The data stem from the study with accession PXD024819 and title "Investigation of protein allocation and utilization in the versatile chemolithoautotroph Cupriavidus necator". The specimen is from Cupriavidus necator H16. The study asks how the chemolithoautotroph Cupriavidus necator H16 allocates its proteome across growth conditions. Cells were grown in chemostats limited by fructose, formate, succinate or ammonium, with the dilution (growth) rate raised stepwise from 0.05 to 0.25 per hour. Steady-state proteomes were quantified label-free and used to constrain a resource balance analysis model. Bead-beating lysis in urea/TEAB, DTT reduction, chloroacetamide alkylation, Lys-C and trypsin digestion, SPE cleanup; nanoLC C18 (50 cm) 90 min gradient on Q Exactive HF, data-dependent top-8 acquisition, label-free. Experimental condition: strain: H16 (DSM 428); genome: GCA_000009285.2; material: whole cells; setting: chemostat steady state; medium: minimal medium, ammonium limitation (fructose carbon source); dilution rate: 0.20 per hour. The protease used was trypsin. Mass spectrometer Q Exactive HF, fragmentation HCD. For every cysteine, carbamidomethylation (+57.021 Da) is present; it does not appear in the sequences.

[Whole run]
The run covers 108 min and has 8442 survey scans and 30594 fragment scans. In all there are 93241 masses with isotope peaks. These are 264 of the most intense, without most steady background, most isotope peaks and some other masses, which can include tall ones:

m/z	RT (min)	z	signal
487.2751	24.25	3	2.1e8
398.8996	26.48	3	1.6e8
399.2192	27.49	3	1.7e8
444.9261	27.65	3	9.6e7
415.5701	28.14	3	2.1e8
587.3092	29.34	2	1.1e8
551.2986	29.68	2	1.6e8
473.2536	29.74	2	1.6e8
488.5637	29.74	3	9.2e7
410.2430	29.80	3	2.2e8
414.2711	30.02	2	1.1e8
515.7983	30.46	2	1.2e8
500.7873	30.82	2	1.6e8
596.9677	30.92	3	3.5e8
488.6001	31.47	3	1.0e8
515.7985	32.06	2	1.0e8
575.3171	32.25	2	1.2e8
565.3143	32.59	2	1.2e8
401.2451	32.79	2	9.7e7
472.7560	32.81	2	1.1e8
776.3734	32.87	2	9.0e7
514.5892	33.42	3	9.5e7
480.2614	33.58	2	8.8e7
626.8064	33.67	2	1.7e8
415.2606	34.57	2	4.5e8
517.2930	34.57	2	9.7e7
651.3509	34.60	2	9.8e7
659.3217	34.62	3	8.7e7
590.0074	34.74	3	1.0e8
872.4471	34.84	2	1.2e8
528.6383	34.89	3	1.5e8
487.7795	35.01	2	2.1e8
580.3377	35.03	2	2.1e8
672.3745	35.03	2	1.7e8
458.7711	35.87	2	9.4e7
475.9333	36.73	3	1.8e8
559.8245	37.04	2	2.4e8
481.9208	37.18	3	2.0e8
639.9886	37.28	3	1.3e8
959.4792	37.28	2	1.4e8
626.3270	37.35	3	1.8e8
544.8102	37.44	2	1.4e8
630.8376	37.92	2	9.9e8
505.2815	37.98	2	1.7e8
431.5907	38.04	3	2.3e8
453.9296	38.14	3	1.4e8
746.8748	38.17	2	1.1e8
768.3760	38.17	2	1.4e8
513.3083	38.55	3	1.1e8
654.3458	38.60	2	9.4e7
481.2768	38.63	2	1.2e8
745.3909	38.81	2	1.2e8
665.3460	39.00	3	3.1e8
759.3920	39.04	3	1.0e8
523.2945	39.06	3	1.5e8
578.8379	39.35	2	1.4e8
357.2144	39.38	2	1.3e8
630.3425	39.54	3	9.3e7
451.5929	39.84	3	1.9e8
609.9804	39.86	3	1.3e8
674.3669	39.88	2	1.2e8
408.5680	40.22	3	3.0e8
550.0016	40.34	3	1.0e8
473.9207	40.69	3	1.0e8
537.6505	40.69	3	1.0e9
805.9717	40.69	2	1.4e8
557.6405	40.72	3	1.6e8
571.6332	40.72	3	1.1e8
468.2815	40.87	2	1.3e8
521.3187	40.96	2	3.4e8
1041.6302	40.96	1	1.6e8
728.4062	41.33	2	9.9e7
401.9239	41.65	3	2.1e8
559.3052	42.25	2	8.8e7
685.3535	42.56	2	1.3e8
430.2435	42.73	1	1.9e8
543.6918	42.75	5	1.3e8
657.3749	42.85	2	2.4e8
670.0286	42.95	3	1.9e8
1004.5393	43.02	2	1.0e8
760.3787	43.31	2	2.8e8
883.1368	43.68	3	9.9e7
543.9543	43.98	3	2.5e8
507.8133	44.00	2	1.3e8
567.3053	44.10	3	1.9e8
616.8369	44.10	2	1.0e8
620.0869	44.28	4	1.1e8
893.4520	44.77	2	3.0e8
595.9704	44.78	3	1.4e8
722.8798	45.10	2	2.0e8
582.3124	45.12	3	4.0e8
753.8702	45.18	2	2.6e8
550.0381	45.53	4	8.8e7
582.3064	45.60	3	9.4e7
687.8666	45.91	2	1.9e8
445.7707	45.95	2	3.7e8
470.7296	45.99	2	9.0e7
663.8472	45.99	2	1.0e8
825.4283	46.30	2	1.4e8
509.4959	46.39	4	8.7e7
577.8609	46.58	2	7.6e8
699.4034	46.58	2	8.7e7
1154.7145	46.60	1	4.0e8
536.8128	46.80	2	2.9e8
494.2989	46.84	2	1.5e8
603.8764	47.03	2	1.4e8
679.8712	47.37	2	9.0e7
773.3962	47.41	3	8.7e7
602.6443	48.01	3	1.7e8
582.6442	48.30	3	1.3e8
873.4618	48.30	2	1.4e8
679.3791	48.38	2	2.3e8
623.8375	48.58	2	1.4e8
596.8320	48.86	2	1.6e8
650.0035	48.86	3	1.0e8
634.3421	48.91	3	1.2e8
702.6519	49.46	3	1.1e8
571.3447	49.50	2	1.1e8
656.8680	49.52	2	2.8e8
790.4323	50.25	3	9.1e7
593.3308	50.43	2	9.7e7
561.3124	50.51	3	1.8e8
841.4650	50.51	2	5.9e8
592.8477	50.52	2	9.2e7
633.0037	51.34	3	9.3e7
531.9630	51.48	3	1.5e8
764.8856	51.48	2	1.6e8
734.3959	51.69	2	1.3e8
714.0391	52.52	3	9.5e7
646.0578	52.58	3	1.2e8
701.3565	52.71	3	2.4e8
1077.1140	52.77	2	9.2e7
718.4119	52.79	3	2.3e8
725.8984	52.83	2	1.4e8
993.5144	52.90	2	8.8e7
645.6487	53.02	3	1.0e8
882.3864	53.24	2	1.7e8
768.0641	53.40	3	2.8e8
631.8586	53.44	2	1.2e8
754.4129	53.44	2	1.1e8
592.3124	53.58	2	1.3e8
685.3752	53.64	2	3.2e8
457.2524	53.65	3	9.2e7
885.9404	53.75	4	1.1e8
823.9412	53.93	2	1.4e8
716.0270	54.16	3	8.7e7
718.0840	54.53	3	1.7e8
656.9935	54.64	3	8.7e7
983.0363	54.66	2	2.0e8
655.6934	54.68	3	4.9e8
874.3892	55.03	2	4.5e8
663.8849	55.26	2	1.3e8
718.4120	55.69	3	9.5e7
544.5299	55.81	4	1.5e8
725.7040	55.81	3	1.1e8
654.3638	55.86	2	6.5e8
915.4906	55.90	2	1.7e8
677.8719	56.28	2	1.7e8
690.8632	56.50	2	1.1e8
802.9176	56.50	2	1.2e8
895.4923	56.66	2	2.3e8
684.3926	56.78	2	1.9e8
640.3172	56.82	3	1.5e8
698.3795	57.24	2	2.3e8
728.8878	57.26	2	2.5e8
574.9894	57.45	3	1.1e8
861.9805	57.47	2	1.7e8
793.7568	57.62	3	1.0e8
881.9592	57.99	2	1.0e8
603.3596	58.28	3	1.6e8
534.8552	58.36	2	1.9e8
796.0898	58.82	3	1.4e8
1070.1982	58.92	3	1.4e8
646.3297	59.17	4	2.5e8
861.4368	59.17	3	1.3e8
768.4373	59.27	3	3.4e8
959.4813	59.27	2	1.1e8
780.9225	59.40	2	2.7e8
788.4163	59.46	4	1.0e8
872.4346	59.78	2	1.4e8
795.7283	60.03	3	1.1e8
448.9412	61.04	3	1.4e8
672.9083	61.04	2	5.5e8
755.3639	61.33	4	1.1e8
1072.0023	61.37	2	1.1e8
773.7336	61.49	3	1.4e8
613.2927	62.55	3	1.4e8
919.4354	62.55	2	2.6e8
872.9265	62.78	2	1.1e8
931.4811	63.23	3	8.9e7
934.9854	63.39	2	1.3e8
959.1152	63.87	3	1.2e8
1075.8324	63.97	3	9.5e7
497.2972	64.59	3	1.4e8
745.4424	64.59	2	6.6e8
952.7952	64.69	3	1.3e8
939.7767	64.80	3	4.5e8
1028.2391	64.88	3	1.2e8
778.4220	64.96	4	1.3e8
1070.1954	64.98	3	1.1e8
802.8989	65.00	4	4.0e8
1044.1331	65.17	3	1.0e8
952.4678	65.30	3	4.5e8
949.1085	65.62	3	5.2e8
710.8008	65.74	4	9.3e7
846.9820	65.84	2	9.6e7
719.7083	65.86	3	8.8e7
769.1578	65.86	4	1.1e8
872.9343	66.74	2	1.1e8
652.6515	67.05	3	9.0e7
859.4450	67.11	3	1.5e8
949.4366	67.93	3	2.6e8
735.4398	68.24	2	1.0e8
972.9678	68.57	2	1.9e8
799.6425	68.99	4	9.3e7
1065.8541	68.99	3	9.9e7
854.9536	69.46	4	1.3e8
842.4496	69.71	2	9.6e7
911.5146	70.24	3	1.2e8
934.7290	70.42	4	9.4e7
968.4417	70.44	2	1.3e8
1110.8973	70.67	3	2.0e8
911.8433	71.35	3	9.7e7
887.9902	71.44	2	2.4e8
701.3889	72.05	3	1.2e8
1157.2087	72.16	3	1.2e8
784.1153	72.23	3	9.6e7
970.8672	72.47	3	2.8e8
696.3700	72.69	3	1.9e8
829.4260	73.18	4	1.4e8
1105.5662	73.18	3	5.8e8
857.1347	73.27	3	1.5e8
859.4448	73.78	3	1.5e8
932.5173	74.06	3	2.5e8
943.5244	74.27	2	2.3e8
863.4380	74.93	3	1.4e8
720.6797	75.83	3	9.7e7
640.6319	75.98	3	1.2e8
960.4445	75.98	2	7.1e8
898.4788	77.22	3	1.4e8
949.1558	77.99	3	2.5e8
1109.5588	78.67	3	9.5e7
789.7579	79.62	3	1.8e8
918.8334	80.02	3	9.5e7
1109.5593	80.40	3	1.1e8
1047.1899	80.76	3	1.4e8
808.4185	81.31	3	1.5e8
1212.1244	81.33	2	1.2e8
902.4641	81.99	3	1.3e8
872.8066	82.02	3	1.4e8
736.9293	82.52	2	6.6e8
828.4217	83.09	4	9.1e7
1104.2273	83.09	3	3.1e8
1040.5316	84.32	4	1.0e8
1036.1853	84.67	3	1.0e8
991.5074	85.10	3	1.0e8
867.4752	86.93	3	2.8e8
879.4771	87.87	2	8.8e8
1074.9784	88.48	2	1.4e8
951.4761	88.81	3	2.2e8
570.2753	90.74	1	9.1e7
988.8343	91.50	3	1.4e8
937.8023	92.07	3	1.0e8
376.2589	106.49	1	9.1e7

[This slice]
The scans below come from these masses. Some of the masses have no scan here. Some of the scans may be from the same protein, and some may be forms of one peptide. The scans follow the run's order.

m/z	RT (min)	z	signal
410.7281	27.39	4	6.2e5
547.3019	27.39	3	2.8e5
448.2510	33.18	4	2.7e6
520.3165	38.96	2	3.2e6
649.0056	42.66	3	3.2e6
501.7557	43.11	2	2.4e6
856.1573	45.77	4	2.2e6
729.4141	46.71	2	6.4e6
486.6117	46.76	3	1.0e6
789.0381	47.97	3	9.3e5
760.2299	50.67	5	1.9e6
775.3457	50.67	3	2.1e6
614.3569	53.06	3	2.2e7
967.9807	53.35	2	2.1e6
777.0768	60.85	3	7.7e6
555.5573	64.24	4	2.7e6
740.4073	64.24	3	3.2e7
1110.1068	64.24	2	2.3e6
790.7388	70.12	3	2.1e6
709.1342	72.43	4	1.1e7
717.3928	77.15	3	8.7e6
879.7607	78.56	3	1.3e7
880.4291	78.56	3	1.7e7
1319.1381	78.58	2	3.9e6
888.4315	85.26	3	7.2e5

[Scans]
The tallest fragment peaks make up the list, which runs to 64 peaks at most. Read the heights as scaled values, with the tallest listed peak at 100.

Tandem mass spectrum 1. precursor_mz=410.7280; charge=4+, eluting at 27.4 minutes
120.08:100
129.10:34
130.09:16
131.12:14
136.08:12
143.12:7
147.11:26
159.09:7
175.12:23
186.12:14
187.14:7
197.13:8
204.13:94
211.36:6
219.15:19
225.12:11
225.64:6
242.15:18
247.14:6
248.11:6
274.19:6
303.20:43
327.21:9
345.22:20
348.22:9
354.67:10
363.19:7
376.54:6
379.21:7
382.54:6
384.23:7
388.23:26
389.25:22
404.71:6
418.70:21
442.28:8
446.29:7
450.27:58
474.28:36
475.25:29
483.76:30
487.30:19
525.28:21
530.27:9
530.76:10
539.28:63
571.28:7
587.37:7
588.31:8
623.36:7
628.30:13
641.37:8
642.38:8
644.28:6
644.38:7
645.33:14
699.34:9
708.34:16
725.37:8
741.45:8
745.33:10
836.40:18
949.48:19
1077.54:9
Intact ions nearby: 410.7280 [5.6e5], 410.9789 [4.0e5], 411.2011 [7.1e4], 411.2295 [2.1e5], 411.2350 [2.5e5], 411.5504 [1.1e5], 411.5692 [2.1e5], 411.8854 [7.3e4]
Call: LQHLREGDQIFVGK
Confidence in the match: 99%
Protein: ferredoxin--NADP(+) reductase (H16_B0102, Q0K516)
Fragment annotation:
ion	m/z
y1	147.11
y2	204.13
y3	303.20
y4	450.27
y4^2	225.64
b2	242.15
b3	379.21
b8	949.48
b8^2	475.25
b9	1077.54
b9^2	539.28
y1-H2O	129.10
y1-NH3	130.09
y2-H2O	186.12
b2-NH3	225.12
b4-H2O	474.28
b9-H2O^2	530.27
b9-NH3^2	530.76
internal-FV-CO	219.15
internal-FV	247.14
immonium F	120.08

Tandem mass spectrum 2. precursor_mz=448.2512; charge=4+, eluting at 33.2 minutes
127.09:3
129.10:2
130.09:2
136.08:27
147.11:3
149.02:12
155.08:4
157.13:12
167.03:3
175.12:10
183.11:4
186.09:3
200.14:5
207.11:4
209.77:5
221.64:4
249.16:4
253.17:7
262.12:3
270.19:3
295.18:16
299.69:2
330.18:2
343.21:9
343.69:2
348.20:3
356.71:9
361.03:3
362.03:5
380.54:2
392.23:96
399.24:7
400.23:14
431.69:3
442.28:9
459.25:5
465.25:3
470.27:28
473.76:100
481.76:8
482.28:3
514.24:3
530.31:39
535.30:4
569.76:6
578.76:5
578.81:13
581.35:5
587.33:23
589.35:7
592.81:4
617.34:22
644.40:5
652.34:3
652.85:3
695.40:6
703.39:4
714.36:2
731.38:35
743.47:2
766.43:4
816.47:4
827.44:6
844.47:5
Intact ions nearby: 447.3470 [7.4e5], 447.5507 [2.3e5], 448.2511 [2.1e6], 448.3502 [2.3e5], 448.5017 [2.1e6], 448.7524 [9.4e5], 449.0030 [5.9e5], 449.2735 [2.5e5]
Call: LREAFNLYANVRPAR
Confidence in the match: 99%
Protein: Isocitrate dehydrogenase [NAD] (icd3, Q0K2G7)
Fragment annotation:
ion	m/z
y1	175.12
y3	343.21
y5^2	299.69
y6^2	356.71
y7^2	392.23
y8^2	473.76
y9^2	530.31
y10^2	587.33
b2	270.19
b3	399.24
b4	470.27
b5	617.34
b6	731.38
b7	844.47
y4-NH3	482.28
y5-NH3	581.35
y6-NH3	695.40
y6-NH3^2	348.20
y7-NH3	766.43
y8-NH3^2	465.25
y10-NH3^2	578.81
y11-NH3^2	652.34
b2-NH3	253.17
b2-NH3^2	127.09
b6-NH3	714.36
b7-NH3	827.44
a4	442.28
a5	589.35
a6	703.39
a7	816.47
internal-AN	186.09
internal-FN	262.12
immonium Y	136.08

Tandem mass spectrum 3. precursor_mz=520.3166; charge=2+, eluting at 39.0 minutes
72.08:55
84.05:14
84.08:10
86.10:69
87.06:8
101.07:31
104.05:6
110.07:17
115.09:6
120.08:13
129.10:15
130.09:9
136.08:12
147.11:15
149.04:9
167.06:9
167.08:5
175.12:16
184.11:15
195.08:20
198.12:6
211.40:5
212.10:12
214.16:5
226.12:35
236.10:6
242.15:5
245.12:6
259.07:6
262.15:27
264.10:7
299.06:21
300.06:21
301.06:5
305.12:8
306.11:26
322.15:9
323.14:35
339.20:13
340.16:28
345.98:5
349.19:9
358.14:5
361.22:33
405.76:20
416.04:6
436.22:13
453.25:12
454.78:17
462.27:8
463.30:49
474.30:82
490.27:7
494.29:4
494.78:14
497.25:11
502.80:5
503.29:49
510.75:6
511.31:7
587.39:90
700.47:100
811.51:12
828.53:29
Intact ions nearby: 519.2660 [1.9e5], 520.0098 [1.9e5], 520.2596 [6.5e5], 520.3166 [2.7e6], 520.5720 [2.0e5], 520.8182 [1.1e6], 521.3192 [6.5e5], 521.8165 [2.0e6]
Call: NPQLILVSR
Confidence in the match: 65%
Close rivals: NPQLLLVSR, 35%
The I/L forms fit the peaks equally well.
Protein: NADP-dependent oxidoreductase (H16_A1533, Q0KBF6)
Fragment annotation (first sequence):
ion	m/z
y1	175.12
y2	262.15
y3	361.22
y4	474.30
y5	587.39
y6	700.47
y7	828.53
y8^2	463.30
b2	212.10
b3	340.16
b4	453.25
y2-NH3	245.12
y7-NH3	811.51
y7-H2O^2	405.76
y8-NH3^2	454.78
b2-NH3	195.08
b3-H2O	322.15
b3-NH3	323.14
b4-NH3	436.22
a1	87.06
a2	184.11
prec-H2O^2	511.31
internal-PQ-CO	198.12
internal-QL-CO	214.16
internal-PQ	226.12
internal-QL	242.15
internal-PQL	339.20
immonium V	72.08
immonium Q-NH3	84.05
immonium L/I	86.10
immonium Q	101.07

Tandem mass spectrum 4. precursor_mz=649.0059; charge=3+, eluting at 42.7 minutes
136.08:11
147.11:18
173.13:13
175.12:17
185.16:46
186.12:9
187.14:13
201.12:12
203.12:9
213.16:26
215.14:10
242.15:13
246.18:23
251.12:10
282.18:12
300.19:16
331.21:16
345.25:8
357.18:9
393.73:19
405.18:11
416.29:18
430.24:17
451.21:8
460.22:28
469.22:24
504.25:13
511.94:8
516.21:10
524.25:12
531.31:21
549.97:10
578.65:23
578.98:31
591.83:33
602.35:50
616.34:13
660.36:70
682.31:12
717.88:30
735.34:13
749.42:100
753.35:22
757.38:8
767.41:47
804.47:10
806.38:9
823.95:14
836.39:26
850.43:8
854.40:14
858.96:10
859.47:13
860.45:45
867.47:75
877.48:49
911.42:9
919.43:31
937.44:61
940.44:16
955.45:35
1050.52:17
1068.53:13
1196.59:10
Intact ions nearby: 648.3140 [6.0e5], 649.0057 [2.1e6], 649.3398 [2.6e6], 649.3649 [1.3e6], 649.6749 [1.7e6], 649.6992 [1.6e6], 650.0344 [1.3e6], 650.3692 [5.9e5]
Call: TGDLHGTATTLQFADAVVK
Confidence in the match: 99%
Protein: Isocitrate dehydrogenase [NAD] (icd3, Q0K2G7)
Fragment annotation:
ion	m/z
y1	147.11
y2	246.18
y3	345.25
y3^2	173.13
y4	416.29
y5	531.31
y6	602.35
y7	749.42
y8	877.48
b5	524.25
b7	682.31
b8	753.35
b9	854.40
b10	955.45
b11	1068.53
b12	1196.59
y8-H2O	859.47
y8-NH3	860.45
y8-H2O^2	430.24
b8-H2O	735.34
b9-H2O	836.39
b10-H2O	937.44
b10-H2O^2	469.22
b11-H2O	1050.52
internal-TL-CO	187.14
internal-TL	215.14
internal-LQ	242.15
internal-ADAV	357.18
internal-FADA	405.18

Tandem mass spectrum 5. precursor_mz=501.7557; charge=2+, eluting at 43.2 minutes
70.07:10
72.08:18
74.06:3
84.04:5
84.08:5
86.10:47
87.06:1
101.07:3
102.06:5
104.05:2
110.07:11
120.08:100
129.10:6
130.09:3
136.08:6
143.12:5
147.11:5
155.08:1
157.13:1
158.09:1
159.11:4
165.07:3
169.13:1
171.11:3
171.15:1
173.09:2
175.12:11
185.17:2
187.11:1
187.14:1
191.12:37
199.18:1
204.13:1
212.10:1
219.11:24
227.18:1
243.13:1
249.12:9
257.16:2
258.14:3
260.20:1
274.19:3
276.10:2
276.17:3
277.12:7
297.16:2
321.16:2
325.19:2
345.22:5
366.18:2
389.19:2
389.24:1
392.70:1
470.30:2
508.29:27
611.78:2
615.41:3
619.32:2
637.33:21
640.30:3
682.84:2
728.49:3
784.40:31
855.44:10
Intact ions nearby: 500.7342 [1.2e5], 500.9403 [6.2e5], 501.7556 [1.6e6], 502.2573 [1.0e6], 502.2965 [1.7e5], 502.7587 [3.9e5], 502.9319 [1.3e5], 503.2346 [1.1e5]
Call: FAFEYAVR
Confidence in the match: 99%
Protein: Isocitrate dehydrogenase [NAD] (icd3, Q0K2G7)
Fragment annotation:
ion	m/z
y1	175.12
y2	274.19
y3	345.22
y4	508.29
y5	637.33
y6	784.40
y6^2	392.70
y7	855.44
b2	219.11
b3	366.18
y1-NH3	158.09
y2-NH3	257.16
y5-H2O	619.32
a2	191.12
internal-AV-CO	143.12
internal-AV	171.11
internal-FE-CO	249.12
internal-FE	277.12
immonium V	72.08
immonium E-H2O	84.04
immonium E	102.06
immonium F	120.08
immonium Y	136.08
Probable co-eluting peptide: M(ox)QIILLEK/2 at m/z 502.30, with y1 147.11, b2 276.10, b3 389.19, y3 389.24, y5 615.41, y6 728.49

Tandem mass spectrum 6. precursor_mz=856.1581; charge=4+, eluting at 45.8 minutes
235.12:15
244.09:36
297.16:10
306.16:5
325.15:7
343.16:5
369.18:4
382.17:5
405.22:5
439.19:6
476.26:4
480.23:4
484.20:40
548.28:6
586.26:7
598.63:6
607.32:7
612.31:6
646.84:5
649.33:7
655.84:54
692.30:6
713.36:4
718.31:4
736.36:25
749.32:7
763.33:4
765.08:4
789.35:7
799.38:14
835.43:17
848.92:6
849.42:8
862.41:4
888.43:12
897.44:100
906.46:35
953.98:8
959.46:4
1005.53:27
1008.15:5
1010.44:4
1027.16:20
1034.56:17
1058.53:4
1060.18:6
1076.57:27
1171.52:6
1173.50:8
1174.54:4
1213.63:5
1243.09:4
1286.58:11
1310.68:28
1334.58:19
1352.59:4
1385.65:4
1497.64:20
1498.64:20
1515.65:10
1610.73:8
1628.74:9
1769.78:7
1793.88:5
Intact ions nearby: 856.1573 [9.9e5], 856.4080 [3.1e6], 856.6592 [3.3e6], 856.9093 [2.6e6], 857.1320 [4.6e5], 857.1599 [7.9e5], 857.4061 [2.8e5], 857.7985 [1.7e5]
Call: ENVGGFYVAHDYYIPVGDDPHAVAVSTGTNTR
Confidence in the match: 99%
Protein: Isocitrate dehydrogenase [NAD] (icd3, Q0K2G7)
Fragment annotation:
ion	m/z
y5	548.28
y6	649.33
y7	736.36
y8	835.43
y9	906.46
y10	1005.53
y11	1076.57
y12	1213.63
y12^2	607.32
y13	1310.68
y13^2	655.84
y14^2	713.36
y16^2	799.38
y17^2	848.92
y18	1793.88
y18^2	897.44
y18^3	598.63
y19^2	953.98
y23^2	1243.09
y28^3	1008.15
y29^3	1027.16
y30^3	1060.18
b2	244.09
b3	343.16
b12	1352.59
b13	1515.65
b14	1628.74
y13-H2O^2	646.84
b3-H2O	325.15
b4-H2O	382.17
b5-H2O	439.19
b6-H2O	586.26
b7-H2O	749.32
b11-H2O	1171.52
b12-H2O	1334.58
b13-H2O	1497.64
b14-H2O	1610.73
internal-PH	235.12
internal-PHA	306.16
internal-PVGD	369.18
internal-PHAV	405.22
internal-PHAVA	476.26
internal-PVGDD	484.20
y17^2 isotope	849.42
b13-H2O isotope	1498.64

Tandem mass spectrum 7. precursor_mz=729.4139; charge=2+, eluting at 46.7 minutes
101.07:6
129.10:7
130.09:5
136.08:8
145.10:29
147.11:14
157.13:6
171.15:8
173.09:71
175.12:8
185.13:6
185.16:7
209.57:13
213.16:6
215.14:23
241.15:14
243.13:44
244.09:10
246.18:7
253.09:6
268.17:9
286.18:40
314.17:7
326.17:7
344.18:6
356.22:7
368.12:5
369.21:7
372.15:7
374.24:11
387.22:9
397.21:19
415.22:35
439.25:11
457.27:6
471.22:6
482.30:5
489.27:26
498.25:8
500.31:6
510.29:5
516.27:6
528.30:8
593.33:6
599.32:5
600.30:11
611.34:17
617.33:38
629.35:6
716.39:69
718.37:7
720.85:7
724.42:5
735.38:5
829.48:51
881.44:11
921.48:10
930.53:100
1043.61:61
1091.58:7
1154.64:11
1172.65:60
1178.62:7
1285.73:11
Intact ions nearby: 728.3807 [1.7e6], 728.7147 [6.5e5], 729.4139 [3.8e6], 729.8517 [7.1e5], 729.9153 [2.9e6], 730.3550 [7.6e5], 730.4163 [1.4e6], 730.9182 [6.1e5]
Call: TAIELTLVQDQVK
Confidence in the match: 99%
Protein: Isocitrate dehydrogenase [NAD] (icd3, Q0K2G7)
Fragment annotation:
ion	m/z
y1	147.11
y2	246.18
y3	374.24
y4	489.27
y5	617.33
y6	716.39
y7	829.48
y8	930.53
y9	1043.61
y10	1172.65
y11	1285.73
b2	173.09
b3	286.18
b4	415.22
b5	528.30
b6	629.35
y1-H2O	129.10
y1-NH3	130.09
y5-H2O	599.32
y5-NH3	600.30
y10-H2O	1154.64
b3-H2O	268.17
b4-H2O	397.21
b5-H2O	510.29
b6-H2O	611.34
b7-H2O	724.42
a2	145.10
a4	387.22
a5	500.31
internal-AI-CO	157.13
internal-AI	185.13
internal-LV-CO	185.16
internal-LV	213.16
internal-LT	215.14
internal-IE	243.13
internal-QD	244.09
internal-AIE	314.17
internal-ELT-H2O	326.17
internal-ELT	344.18
internal-IEL	356.22
internal-QDQ	372.15
internal-IELT	457.27
internal-VQDQ	471.22
immonium Q	101.07

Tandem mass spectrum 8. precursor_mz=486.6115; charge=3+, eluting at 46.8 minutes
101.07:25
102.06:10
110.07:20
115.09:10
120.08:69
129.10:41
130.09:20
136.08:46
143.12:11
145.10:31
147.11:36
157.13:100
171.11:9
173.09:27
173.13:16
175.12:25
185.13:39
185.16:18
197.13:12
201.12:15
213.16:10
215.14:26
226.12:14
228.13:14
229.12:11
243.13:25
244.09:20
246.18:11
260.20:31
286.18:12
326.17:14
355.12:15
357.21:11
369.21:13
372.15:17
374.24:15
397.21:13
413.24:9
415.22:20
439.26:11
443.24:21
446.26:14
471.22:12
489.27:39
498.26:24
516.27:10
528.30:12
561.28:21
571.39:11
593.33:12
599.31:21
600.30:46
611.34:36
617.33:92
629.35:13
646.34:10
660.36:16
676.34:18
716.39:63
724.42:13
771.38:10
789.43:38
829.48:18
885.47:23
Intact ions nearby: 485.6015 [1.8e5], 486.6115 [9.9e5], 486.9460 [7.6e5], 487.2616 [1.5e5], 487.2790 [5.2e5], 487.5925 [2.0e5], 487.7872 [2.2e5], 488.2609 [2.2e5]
The same neutral mass as scan 7, at another charge and at about the same time. The peaks in common include that scan's b6, y1, y2, y3, y4, y5, y6 and y7.
Call: TAIELTLVQDQVK
Confidence in the match: 99%
Protein: Isocitrate dehydrogenase [NAD] (icd3, Q0K2G7)
Fragment annotation:
ion	m/z
y1	147.11
y2	246.18
y3	374.24
y4	489.27
y5	617.33
y6	716.39
y7	829.48
b2	173.09
b3	286.18
b4	415.22
b5	528.30
b6	629.35
y1-H2O	129.10
y1-NH3	130.09
y3-NH3	357.21
y5-H2O	599.31
y5-NH3	600.30
b4-H2O	397.21
b6-H2O	611.34
b7-H2O	724.42
a2	145.10
internal-QDQ	372.15
internal-VQDQ	471.22
immonium Q	101.07
immonium E	102.06

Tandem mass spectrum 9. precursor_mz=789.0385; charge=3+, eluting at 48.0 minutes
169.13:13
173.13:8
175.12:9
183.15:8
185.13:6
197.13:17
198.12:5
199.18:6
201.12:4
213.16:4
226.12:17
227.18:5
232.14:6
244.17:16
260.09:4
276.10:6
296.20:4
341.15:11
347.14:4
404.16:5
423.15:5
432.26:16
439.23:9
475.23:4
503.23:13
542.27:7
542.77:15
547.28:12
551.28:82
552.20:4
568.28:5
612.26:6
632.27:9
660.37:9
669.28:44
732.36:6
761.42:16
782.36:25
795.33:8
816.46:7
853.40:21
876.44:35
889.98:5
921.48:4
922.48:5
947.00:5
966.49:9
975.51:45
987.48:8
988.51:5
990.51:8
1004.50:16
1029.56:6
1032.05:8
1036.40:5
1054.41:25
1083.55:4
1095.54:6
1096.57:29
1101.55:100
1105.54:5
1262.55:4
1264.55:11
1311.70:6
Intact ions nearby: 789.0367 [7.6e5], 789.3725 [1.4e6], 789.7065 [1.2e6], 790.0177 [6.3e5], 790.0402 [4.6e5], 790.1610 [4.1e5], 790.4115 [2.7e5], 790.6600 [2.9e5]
Call: AGM(ox)AGVEYSGDPLPQDTLDSIGR
Confidence in the match: 99%
Protein: Isocitrate dehydrogenase [NAD] (icd3, Q0K2G7)
Fragment annotation:
ion	m/z
y1	175.12
y2	232.14
y4	432.26
y5	547.28
y6	660.37
y7	761.42
y8	876.44
y9	1004.50
y10	1101.55
y10^2	551.28
y12	1311.70
b3	276.10
b4	347.14
b5	404.16
b6	503.23
b7	632.27
b8	795.33
b11	1054.41
b13	1264.55
y9-NH3	987.48
y10-H2O	1083.55
y10-H2O^2	542.27
y10-NH3^2	542.77
b6-CH4SO	439.23
b11-H2O	1036.40
a6	475.23
internal-SI-CO	173.13
internal-PQ-CO	198.12
internal-SI	201.12
internal-PQ	226.12
internal-SGD	260.09
internal-PQD	341.15
internal-YSGD	423.15

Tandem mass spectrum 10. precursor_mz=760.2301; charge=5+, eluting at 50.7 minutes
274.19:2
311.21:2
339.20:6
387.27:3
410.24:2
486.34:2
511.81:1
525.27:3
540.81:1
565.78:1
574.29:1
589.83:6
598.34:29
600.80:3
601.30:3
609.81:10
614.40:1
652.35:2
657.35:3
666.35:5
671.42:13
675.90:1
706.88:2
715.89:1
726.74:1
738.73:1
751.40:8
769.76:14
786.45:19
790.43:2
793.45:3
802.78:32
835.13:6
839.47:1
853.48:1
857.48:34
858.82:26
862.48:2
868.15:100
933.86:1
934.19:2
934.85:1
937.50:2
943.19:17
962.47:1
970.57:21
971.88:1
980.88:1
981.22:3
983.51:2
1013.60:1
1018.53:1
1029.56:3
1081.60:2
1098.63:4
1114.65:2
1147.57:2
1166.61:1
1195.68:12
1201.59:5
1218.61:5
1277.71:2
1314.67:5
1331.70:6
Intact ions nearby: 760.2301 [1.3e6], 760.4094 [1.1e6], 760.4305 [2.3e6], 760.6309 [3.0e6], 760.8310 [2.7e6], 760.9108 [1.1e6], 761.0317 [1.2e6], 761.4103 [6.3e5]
Call: RIVLASRPEGAVTPANFRLEEVPVPQIADGQVLVR
Confidence in the match: 90%
Protein: NADP-dependent oxidoreductase (H16_A1533, Q0KBF6)
Fragment annotation:
ion	m/z
y2	274.19
y3	387.27
y4	486.34
y5	614.40
y6	671.42
y7	786.45
y8	857.48
y9	970.57
y10	1098.63
y11	1195.68
y11^2	598.34
b9^2	511.81
b13^2	675.90
b20^3	726.74
b21^3	769.76
b22^3	802.78
b23^3	835.13
b24^3	868.15
b26^3	943.19
b27^3	980.88
y8-H2O	839.47
y10-NH3	1081.60
y10-H2O^2	540.81
y11-NH3^2	589.83
y12-NH3	1277.71
internal-PQI	339.20
internal-PQIA	410.24
internal-PQIAD	525.27
b27^3 isotope	981.22

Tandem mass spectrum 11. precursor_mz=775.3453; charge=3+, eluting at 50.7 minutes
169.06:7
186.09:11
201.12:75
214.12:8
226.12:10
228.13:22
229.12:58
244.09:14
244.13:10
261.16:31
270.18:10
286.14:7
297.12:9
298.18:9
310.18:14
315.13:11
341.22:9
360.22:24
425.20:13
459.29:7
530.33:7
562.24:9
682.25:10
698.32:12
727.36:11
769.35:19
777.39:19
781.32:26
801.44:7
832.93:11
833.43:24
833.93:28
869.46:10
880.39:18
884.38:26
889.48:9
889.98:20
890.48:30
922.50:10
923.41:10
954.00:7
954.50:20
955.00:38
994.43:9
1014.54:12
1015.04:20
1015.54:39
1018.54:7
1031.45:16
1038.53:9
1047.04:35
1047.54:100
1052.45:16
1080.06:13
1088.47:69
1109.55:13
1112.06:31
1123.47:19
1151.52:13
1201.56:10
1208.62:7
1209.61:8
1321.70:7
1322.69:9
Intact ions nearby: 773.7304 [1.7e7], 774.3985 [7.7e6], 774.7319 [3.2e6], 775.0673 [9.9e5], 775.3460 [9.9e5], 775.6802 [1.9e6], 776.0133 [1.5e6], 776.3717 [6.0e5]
Call: DKCDYVVNELGFDACIDYK
Confidence in the match: 99%
Protein: NADP-dependent oxidoreductase (H16_A1533, Q0KBF6)
Fragment annotation:
ion	m/z
y2	310.18
y3	425.20
y5	698.32
y6	769.35
y7	884.38
y8	1031.45
y9	1088.47
y10	1201.56
b2	244.13
b5	682.25
b6	781.32
b7	880.39
b8	994.43
b9	1123.47
b9^2	562.24
b2-H2O	226.12

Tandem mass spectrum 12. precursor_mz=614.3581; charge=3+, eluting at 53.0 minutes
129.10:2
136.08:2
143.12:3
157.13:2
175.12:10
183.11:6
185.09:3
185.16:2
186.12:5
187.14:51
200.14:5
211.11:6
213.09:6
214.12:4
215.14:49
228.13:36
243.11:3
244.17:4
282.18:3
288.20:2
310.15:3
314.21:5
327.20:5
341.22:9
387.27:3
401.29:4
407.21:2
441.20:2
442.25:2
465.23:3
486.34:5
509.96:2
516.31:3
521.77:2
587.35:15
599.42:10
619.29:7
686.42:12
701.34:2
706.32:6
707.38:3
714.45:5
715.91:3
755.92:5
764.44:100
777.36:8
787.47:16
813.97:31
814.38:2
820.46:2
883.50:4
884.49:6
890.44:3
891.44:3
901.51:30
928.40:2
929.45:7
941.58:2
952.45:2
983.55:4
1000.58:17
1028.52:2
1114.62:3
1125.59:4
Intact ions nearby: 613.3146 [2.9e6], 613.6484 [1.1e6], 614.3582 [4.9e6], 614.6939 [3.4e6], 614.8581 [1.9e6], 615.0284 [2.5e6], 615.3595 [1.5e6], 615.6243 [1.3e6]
Call: TLVPGRFENIDLVLVR
Confidence in the match: 99%
Protein: Isocitrate dehydrogenase [NAD] (icd3, Q0K2G7)
Fragment annotation:
ion	m/z
y1	175.12
y3	387.27
y4	486.34
y5	599.42
y6	714.45
y8	941.58
y12^2	715.91
y13^2	764.44
y13^3	509.96
y14^2	813.97
b2	215.14
b3	314.21
y13-NH3^2	755.92
a2	187.14
internal-NI-CO	200.14
internal-NI	228.13
internal-PGRFEN	701.34

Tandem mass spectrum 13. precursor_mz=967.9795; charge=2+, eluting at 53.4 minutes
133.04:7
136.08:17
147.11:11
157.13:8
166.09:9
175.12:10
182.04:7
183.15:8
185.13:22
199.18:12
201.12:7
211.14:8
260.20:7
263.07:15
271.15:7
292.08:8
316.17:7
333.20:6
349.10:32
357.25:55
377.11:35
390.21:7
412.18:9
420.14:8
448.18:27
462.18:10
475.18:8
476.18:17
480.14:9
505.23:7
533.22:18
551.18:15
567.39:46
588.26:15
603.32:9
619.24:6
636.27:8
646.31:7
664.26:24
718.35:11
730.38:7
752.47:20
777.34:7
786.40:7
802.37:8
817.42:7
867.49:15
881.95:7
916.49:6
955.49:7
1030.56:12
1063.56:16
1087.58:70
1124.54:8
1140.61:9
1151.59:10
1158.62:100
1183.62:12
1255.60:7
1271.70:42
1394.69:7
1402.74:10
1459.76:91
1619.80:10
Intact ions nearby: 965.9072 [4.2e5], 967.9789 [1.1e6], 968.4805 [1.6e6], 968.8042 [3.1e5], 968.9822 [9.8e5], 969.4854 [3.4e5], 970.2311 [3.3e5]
Call: IAMCGMIAGYDGQPLPLK
Confidence in the match: 99%
Protein: NADP-dependent oxidoreductase (H16_A1533, Q0KBF6)
Fragment annotation:
ion	m/z
y1	147.11
y2	260.20
y3	357.25
y5	567.39
y7	752.47
y8	867.49
y9	1030.56
y10	1087.58
y11	1158.62
y12	1271.70
y13	1402.74
y14	1459.76
y14^2	730.38
y15	1619.80
b2	185.13
b3	316.17
b5	533.22
b6	664.26
b7	777.34
y11-H2O	1140.61
a2	157.13
a5	505.23
a6	636.27
internal-PL-CO	183.15
internal-PL	211.14
internal-MC	292.08
internal-MCG	349.10
internal-AMCG	420.14
internal-CGMI	462.18
internal-MCGM	480.14
immonium C(cam)	133.04
immonium Y	136.08
Probable co-eluting peptide: DM(ox)GGVPDAIFVVDVGYHK/2 at m/z 967.97, with b2 263.07, b4 377.11, b5 476.18, y5 603.32, y6 718.35, y7 817.42, y8 916.49, y9 1063.56

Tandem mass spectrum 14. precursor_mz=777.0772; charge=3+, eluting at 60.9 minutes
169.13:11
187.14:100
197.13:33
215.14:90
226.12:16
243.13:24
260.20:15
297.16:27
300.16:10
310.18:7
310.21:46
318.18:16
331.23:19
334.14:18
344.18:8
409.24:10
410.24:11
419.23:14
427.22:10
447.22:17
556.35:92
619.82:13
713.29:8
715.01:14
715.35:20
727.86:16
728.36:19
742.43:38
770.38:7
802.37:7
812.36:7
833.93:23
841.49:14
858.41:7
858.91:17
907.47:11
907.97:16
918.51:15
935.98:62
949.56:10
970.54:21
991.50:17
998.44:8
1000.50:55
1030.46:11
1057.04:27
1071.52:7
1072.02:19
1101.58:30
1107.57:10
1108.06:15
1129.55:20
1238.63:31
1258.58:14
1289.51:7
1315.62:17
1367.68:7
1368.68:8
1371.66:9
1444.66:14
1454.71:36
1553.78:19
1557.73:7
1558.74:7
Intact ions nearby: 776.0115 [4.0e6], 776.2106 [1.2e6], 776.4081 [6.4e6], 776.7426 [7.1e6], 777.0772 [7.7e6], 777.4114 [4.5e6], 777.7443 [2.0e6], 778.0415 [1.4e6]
Call: LTIEGFIVSEHMEVWPQALK via the M+2 peak
Confidence in the match: 99%
Protein: NADP-dependent oxidoreductase (H16_A1533, Q0KBF6)
Fragment annotation:
ion	m/z
y2	260.20
y3	331.23
y5	556.35
y6	742.43
y7	841.49
y8	970.54
y9	1101.58
y10	1238.63
y10^2	619.82
y11	1367.68
y12	1454.71
y12^2	727.86
y13	1553.78
y14^2	833.93
y15^2	907.47
y16^2	935.98
y17^2	1000.50
y18^2	1057.04
y19^2	1107.57
b2	215.14
y17-H2O^2	991.50
b2-H2O	197.13
b3-H2O	310.21
a2	187.14
internal-PQ	226.12
internal-IE	243.13
internal-PQA	297.16
internal-IEG	300.16
internal-GFI	318.18
internal-EGF	334.14
internal-TIE	344.18
internal-PQAL	410.24
internal-IEGF	447.22
y12^2 isotope	728.36
y15^2 isotope	907.97
y19^2 isotope	1108.06
y11 isotope	1368.68

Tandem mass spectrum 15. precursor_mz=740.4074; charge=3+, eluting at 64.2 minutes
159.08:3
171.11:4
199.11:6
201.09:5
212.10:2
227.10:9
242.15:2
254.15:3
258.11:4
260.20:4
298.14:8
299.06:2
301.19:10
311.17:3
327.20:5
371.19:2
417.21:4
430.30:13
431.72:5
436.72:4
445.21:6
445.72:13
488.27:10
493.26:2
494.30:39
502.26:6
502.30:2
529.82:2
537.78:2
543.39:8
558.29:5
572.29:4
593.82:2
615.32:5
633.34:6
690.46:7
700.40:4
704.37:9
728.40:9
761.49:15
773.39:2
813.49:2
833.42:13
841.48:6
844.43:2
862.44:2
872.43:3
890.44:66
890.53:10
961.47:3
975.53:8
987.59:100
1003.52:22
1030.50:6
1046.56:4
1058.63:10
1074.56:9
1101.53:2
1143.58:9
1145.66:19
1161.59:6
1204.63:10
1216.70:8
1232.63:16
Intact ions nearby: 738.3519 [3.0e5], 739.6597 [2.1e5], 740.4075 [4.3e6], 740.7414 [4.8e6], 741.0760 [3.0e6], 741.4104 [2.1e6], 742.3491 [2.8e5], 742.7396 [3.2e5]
Call: FRESIAEGLASAPEAFIGLLK
Confidence in the match: 99%
Protein: NADP-dependent oxidoreductase (H16_A1533, Q0KBF6)
Fragment annotation:
ion	m/z
y2	260.20
y4	430.30
y5	543.39
y6	690.46
y7	761.49
y8	890.53
y9	987.59
y9^2	494.30
y10	1058.63
y10^2	529.82
y11	1145.66
y12	1216.70
b5	633.34
b6	704.37
b7	833.42
b7^2	417.21
b8	890.44
b8^2	445.72
b9	1003.52
b9^2	502.26
b10	1074.56
b10^2	537.78
b11	1161.59
b12	1232.63
y17-H2O^2	841.48
b8-H2O	872.43
b8-H2O^2	436.72
b9-H2O^2	493.26
b11-H2O	1143.58
b11-H2O^2	572.29
a8	862.44
a9	975.53
a10	1046.56
a12	1204.63
internal-AS	159.08
internal-GL	171.11
internal-PE-CO	199.11
internal-AE	201.09
internal-PE	227.10
internal-GLA	242.15
internal-AEG	258.11
internal-APE	298.14
internal-IAEG	371.19
internal-PEAF	445.21
internal-PEAFI	558.29
internal-PEAFIG	615.32

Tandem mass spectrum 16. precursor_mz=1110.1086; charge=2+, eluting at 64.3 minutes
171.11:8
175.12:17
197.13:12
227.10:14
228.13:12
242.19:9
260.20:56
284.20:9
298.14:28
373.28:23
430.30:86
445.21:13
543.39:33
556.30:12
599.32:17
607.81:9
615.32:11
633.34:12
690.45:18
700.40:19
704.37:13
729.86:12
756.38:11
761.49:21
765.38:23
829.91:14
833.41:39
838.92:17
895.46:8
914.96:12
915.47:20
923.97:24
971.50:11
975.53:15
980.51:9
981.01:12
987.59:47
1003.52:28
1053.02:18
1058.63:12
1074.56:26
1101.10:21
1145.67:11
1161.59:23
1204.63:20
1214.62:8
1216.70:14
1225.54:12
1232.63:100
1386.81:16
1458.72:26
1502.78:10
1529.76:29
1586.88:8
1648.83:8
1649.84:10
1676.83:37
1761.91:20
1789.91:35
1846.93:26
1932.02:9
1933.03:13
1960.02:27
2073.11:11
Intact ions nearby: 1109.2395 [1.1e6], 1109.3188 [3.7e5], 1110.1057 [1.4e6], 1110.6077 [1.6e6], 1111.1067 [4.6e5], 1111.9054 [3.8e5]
The same neutral mass as scan 15, at another charge and at about the same time. Shared peaks include that scan's y4, y5, y6, y7, y9, y10, y11 and y12.
Call: FRESIAEGLASAPEAFIGLLK
Confidence in the match: 99%
Protein: NADP-dependent oxidoreductase (H16_A1533, Q0KBF6)
Fragment annotation:
ion	m/z
y2	260.20
y3	373.28
y4	430.30
y5	543.39
y6	690.45
y7	761.49
y9	987.59
y10	1058.63
y11	1145.67
y12	1216.70
y14	1386.81
y16	1586.88
b5	633.34
b6	704.37
b7	833.41
b9	1003.52
b10	1074.56
b11	1161.59
b12	1232.63
b14	1458.72
b14^2	729.86
b15	1529.76
b15^2	765.38
b16	1676.83
b16^2	838.92
b17	1789.91
b17^2	895.46
b18	1846.93
b18^2	923.97
b19	1960.02
b19^2	980.51
b20	2073.11
y2-H2O	242.19
b12-H2O	1214.62
b12-H2O^2	607.81
b15-H2O^2	756.38
b16-H2O^2	829.91
b18-H2O^2	914.96
b19-H2O^2	971.50
a9	975.53
a12	1204.63
a16	1648.83
a17	1761.91
a19	1932.02
prec-H2O^2	1101.10
internal-GL	171.11
internal-PE	227.10
internal-IGL	284.20
internal-APE	298.14
internal-PEAF	445.21
internal-PEAFIG	615.32
b18-H2O^2 isotope	915.47
b19^2 isotope	981.01
a16 isotope	1649.84
a19 isotope	1933.03

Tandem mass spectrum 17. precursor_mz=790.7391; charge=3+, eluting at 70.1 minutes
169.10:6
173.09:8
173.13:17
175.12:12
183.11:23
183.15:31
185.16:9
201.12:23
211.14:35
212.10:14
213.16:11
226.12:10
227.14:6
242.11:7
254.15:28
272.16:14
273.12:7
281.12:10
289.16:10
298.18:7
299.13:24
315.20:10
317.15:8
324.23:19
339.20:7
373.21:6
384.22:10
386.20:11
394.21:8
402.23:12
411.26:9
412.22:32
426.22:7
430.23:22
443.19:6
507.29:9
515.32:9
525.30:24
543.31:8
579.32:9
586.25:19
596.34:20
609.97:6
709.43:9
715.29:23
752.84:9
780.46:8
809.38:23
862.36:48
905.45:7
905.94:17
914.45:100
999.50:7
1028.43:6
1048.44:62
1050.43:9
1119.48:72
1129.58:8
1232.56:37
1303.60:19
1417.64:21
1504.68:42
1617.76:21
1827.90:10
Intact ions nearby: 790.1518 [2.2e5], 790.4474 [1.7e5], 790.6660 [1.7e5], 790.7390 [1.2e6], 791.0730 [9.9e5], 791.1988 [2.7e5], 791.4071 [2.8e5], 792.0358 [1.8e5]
Call: LSATGLPILSNALAWFECHNR
Confidence in the match: 99%
Protein: Conserved protein/domain typically associated with flavoprotein oxygenases, DIM6/NTAB family (H16_A2811, Q0K7Y2)
Fragment annotation:
ion	m/z
y1	175.12
y2	289.16
y3	426.22
y4	586.25
y5	715.29
y6	862.36
y7	1048.44
y8	1119.48
y9	1232.56
y10	1303.60
y11	1417.64
y12	1504.68
y12^2	752.84
y13	1617.76
y13^2	809.38
y15	1827.90
y15^2	914.45
y17^2	999.50
b2	201.12
b3	272.16
b4	373.21
b5	430.23
b6	543.31
y15-H2O^2	905.45
y15-NH3^2	905.94
b2-H2O	183.11
b3-H2O	254.15
b5-H2O	412.22
b6-H2O	525.30
a2	173.13
a5	402.23
a6	515.32
internal-AT	173.09
internal-LP-CO	183.15
internal-LP	211.14
internal-SNA	273.12
internal-SATG	317.15
internal-LPI	324.23
internal-LSNA	386.20
internal-PILS	411.26
internal-PILSNA	596.34

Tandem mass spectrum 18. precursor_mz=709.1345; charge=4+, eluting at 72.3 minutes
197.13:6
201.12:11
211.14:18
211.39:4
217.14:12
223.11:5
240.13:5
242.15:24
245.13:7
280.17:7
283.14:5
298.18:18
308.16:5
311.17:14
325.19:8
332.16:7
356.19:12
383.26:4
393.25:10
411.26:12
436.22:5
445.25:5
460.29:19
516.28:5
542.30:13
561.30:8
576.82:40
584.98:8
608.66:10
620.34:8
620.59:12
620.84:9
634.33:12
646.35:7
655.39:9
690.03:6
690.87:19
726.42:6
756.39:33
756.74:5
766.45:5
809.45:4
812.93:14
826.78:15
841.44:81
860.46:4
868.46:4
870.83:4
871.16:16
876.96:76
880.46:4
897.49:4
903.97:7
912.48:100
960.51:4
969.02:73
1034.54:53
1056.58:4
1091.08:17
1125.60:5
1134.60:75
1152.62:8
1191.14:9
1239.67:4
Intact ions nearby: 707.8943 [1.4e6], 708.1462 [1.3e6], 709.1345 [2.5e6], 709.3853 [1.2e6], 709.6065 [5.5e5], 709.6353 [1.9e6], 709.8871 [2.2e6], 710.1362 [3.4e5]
Call: GIANPISLMLAAGLMLDHVGRQDLATR
Confidence in the match: 99%
Protein: Isocitrate dehydrogenase [NAD] (icd3, Q0K2G7)
Fragment annotation:
ion	m/z
y4	460.29
y10^2	576.82
y11^2	634.33
y12^2	690.87
y13^2	756.39
y14^2	812.93
y15^2	841.44
y15^3	561.30
y16^2	876.96
y16^3	584.98
y17^2	912.48
y17^3	608.66
y18^2	969.02
y18^3	646.35
y19^2	1034.54
y19^3	690.03
y20^2	1091.08
y21^2	1134.60
y21^3	756.74
y22^2	1191.14
y23^2	1239.67
y23^3	826.78
b3	242.15
b4	356.19
b8	766.45
b9	897.49
y17-NH3^2	903.97
y18-NH3^2	960.51
y21-H2O^2	1125.60
b5-NH3	436.22
b9-NH3	880.46
internal-IS	201.12
internal-PI	211.14
internal-LM-CO	217.14
internal-LM	245.13
internal-PIS-H2O	280.17
internal-ANP	283.14
internal-PIS	298.18
internal-NPI	325.19
internal-SLM	332.16
internal-PISL	411.26
internal-ISLM	445.25
internal-PISLM	542.30
internal-PISLML	655.39

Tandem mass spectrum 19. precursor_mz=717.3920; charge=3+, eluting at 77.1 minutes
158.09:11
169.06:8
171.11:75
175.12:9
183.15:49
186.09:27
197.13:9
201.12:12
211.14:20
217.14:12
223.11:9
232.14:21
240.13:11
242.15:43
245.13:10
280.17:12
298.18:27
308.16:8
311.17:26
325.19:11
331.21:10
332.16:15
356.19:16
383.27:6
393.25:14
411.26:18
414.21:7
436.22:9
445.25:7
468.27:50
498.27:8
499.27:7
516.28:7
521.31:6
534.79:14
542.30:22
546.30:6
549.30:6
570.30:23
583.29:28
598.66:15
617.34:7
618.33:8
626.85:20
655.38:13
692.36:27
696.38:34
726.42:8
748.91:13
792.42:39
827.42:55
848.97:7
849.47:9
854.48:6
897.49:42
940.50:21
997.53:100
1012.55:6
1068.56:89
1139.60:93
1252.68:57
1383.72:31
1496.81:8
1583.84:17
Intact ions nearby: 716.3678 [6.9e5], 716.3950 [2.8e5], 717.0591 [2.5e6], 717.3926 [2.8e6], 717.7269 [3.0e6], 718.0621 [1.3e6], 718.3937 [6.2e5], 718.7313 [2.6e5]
Call: GIANPISLMLAAGLMLDHVGR via the M+1 peak
Confidence in the match: 98%
Protein: Isocitrate dehydrogenase [NAD] (icd3, Q0K2G7)
Fragment annotation:
ion	m/z
y1	175.12
y2	232.14
y3	331.21
y4	468.27
y5	583.29
y6	696.38
y7	827.42
y7^2	414.21
y8	940.50
y9	997.53
y9^2	499.27
y10	1068.56
y10^2	534.79
y11	1139.60
y11^2	570.30
y12	1252.68
y12^2	626.85
y13	1383.72
y13^2	692.36
y14	1496.81
y14^2	748.91
y15	1583.84
y15^2	792.42
y16^2	848.97
b2	171.11
b3	242.15
b4	356.19
b9	897.49
y1-NH3	158.09
y12-NH3^2	618.33
b5-NH3	436.22
b6-NH3	549.30
internal-PI-CO	183.15
internal-AN	186.09
internal-IS	201.12
internal-PI	211.14
internal-LM-CO	217.14
internal-LM	245.13
internal-PIS-H2O	280.17
internal-PIS	298.18
internal-NPI	325.19
internal-SLM	332.16
internal-PISL	411.26
internal-ISLM	445.25
internal-PISLM	542.30
internal-PISLML	655.38
y16^2 isotope	849.47

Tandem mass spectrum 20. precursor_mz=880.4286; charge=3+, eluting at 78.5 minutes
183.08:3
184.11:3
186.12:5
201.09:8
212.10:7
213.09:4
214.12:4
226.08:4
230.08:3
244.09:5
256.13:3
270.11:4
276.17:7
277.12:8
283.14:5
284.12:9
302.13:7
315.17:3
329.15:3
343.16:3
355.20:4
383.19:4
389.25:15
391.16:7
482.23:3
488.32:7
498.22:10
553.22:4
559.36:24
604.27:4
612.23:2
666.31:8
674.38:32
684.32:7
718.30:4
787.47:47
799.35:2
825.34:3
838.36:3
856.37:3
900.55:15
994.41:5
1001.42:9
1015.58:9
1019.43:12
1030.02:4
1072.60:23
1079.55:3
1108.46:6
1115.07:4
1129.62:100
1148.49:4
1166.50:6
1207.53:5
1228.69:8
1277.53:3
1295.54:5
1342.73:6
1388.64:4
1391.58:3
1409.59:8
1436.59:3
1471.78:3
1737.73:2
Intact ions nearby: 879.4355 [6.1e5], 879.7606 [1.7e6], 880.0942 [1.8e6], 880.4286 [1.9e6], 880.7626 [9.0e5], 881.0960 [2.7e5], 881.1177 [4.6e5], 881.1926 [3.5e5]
Call: EATPDGIDGYFENVGGDILDAVLTR via the M+2 peak
Confidence in the match: 99%
Protein: NADP-dependent oxidoreductase (H16_A1533, Q0KBF6)
Fragment annotation:
ion	m/z
y2	276.17
y3	389.25
y4	488.32
y5	559.36
y6	674.38
y7	787.47
y8	900.55
y9	1015.58
y10	1072.60
y11	1129.62
y12	1228.69
y13	1342.73
y14	1471.78
b2	201.09
b3	302.13
b7	684.32
b8	799.35
b9	856.37
b10	1019.43
b11	1166.50
b12	1295.54
b13	1409.59
b17	1737.73
y3-H2O^2	186.12
b2-H2O	183.08
b3-H2O	284.12
b6-H2O	553.22
b7-H2O	666.31
b9-H2O	838.36
b10-H2O	1001.42
b11-H2O	1148.49
b12-H2O	1277.53
b13-H2O	1391.58
internal-PD	213.09
internal-NV	214.12
internal-EN-H2O	226.08
internal-GGD	230.08
internal-EN	244.09
internal-PDG	270.11
internal-FE	277.12
internal-VGGD	329.15
internal-ENV	343.16
internal-PDGI	383.19
internal-FEN	391.16
internal-PDGID	498.22

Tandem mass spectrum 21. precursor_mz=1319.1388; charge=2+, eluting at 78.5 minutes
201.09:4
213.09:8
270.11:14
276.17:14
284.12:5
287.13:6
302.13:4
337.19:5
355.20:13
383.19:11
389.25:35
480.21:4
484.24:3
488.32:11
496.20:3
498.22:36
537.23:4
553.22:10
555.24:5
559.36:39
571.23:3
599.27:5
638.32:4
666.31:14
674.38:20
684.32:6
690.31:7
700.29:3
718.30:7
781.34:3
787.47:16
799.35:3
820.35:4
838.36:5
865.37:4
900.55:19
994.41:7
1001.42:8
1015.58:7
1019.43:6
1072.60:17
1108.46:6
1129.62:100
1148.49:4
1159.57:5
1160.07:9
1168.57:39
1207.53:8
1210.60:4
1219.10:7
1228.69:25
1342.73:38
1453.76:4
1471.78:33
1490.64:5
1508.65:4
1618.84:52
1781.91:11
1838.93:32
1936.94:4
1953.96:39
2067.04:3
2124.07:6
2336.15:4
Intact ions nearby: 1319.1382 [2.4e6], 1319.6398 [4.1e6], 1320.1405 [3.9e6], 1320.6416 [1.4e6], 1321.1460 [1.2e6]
Call: EATPDGIDGYFENVGGDILDAVLTR
Confidence in the match: 99%
Protein: NADP-dependent oxidoreductase (H16_A1533, Q0KBF6)
Fragment annotation:
ion	m/z
y2	276.17
y3	389.25
y4	488.32
y5	559.36
y6	674.38
y7	787.47
y8	900.55
y9	1015.58
y10	1072.60
y11	1129.62
y12	1228.69
y13	1342.73
y14	1471.78
y15	1618.84
y16	1781.91
y17	1838.93
y18	1953.96
y19	2067.04
y20	2124.07
y22	2336.15
y22^2	1168.57
y23^2	1219.10
b2	201.09
b3	302.13
b6	571.23
b7	684.32
b8	799.35
b10	1019.43
b14	1508.65
y14-H2O	1453.76
y18-NH3	1936.94
y22-H2O^2	1159.57
y22-NH3^2	1160.07
b3-H2O	284.12
b5-H2O	496.20
b6-H2O	553.22
b7-H2O	666.31
b8-H2O	781.34
b9-H2O	838.36
b10-H2O	1001.42
b11-H2O	1148.49
b14-H2O	1490.64
internal-PD	213.09
internal-PDG	270.11
internal-PDGI	383.19
internal-PDGID	498.22
internal-PDGIDG	555.24

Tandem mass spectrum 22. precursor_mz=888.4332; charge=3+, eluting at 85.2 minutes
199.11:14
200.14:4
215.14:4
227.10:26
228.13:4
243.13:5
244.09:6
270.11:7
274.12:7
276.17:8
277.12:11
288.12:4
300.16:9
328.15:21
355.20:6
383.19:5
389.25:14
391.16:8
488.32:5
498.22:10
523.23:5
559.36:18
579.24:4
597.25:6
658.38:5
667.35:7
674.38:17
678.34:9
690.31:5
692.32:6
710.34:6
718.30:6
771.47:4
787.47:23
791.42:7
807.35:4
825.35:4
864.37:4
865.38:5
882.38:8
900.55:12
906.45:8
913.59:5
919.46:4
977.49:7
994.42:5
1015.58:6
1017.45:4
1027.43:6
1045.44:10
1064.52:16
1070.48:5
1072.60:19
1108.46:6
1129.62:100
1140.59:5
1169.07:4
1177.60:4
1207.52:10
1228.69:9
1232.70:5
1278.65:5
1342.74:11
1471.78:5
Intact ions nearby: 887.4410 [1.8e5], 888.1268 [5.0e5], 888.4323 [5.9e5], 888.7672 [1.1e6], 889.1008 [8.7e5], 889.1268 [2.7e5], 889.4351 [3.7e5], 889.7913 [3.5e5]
Compared with scan 21, this peptide measures about 26.01 Da heavier. Recurring here: that scan's y7, y8, y9, y10, y11, y12, y13 and y14. Moved by the same mass: that scan's b2 to 227.10, b3 to 328.15, b6 to 597.25, b7 to 710.34, b10 to 1045.44.
Call: (+26)-EATPDGIDGYFENVGGDILDAVLTR
Confidence in the match: 85%
Close rivals: none of these, 15%
Protein: NADP-dependent oxidoreductase (H16_A1533, Q0KBF6)
Fragment annotation:
ion	m/z
y2	276.17
y3	389.25
y4	488.32
y5	559.36
y6	674.38
y7	787.47
y8	900.55
y9	1015.58
y10	1072.60
y11	1129.62
y12	1228.69
y13	1342.74
y14	1471.78
y18^2	977.49
b2	227.10
b3	328.15
b6	597.25
b7	710.34
b9	882.38
b10	1045.44
b6-H2O	579.24
b7-H2O	692.32
b8-H2O	807.35
b9-H2O	864.37
b10-H2O	1027.43
a2	199.11
a3	300.16
a10	1017.45
internal-LT	215.14
internal-EN	244.09
internal-PDG	270.11
internal-FE	277.12
internal-PDGI	383.19
internal-FEN	391.16
internal-PDGID	498.22

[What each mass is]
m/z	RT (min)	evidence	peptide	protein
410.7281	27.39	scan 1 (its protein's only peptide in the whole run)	LQHLREGDQIFVGK	ferredoxin--NADP(+) reductase (Q0K516) (rests on one peptide)
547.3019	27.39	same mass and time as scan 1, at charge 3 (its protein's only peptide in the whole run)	LQHLREGDQIFVGK	ferredoxin--NADP(+) reductase (Q0K516) (rests on one peptide)
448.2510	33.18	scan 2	LREAFNLYANVRPAR	icd3
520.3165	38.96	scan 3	NPQLILVSR (I or L uncertain)	NADP-dependent oxidoreductase (Q0KBF6)
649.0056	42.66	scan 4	TGDLHGTATTLQFADAVVK	icd3
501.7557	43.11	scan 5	FAFEYAVR	icd3
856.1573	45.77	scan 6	ENVGGFYVAHDYYIPVGDDPHAVAVSTGTNTR	icd3
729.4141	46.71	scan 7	TAIELTLVQDQVK	icd3
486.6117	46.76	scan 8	TAIELTLVQDQVK	icd3
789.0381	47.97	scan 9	AGM(ox)AGVEYSGDPLPQDTLDSIGR	icd3
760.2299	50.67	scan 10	RIVLASRPEGAVTPANFRLEEVPVPQIADGQVLVR	NADP-dependent oxidoreductase (Q0KBF6)
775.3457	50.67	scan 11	DKCDYVVNELGFDACIDYK	NADP-dependent oxidoreductase (Q0KBF6)
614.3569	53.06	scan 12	TLVPGRFENIDLVLVR	icd3
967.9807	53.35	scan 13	IAMCGMIAGYDGQPLPLK	NADP-dependent oxidoreductase (Q0KBF6)
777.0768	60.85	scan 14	LTIEGFIVSEHMEVWPQALK via the M+2 peak	NADP-dependent oxidoreductase (Q0KBF6)
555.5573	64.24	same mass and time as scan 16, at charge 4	FRESIAEGLASAPEAFIGLLK	NADP-dependent oxidoreductase (Q0KBF6)
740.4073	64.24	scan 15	FRESIAEGLASAPEAFIGLLK	NADP-dependent oxidoreductase (Q0KBF6)
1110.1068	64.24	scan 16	FRESIAEGLASAPEAFIGLLK	NADP-dependent oxidoreductase (Q0KBF6)
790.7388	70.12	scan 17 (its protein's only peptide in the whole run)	LSATGLPILSNALAWFECHNR	Conserved protein/domain typically associated with flavoprotein oxygenases, DIM6/NTAB family (Q0K7Y2) (rests on one peptide)
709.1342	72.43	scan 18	GIANPISLMLAAGLMLDHVGRQDLATR	icd3
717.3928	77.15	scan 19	GIANPISLMLAAGLMLDHVGR via the M+1 peak	icd3
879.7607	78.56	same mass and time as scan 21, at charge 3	EATPDGIDGYFENVGGDILDAVLTR	NADP-dependent oxidoreductase (Q0KBF6)
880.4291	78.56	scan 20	EATPDGIDGYFENVGGDILDAVLTR via the M+2 peak	NADP-dependent oxidoreductase (Q0KBF6)
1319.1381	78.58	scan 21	EATPDGIDGYFENVGGDILDAVLTR	NADP-dependent oxidoreductase (Q0KBF6)
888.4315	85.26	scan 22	(+26)-EATPDGIDGYFENVGGDILDAVLTR	NADP-dependent oxidoreductase (Q0KBF6)

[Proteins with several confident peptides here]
- Scans 2, 4, 5, 6, 7, 8, 9, 12, 18 and 19: 9 peptides of Isocitrate dehydrogenase [NAD] (icd3, Q0K2G7). These scans cover residues 45-67, 91-153, 162-169, 280-306 and 309-340 of its 346 residues.
- Scans 3, 10, 11, 13, 14, 15, 16, 20, 21 and 22: 7 peptides of NADP-dependent oxidoreductase (H16_A1533, Q0KBF6). These scans cover residues 7-41, 182-200, 214-238, 245-291 and 304-324 of its 336 residues.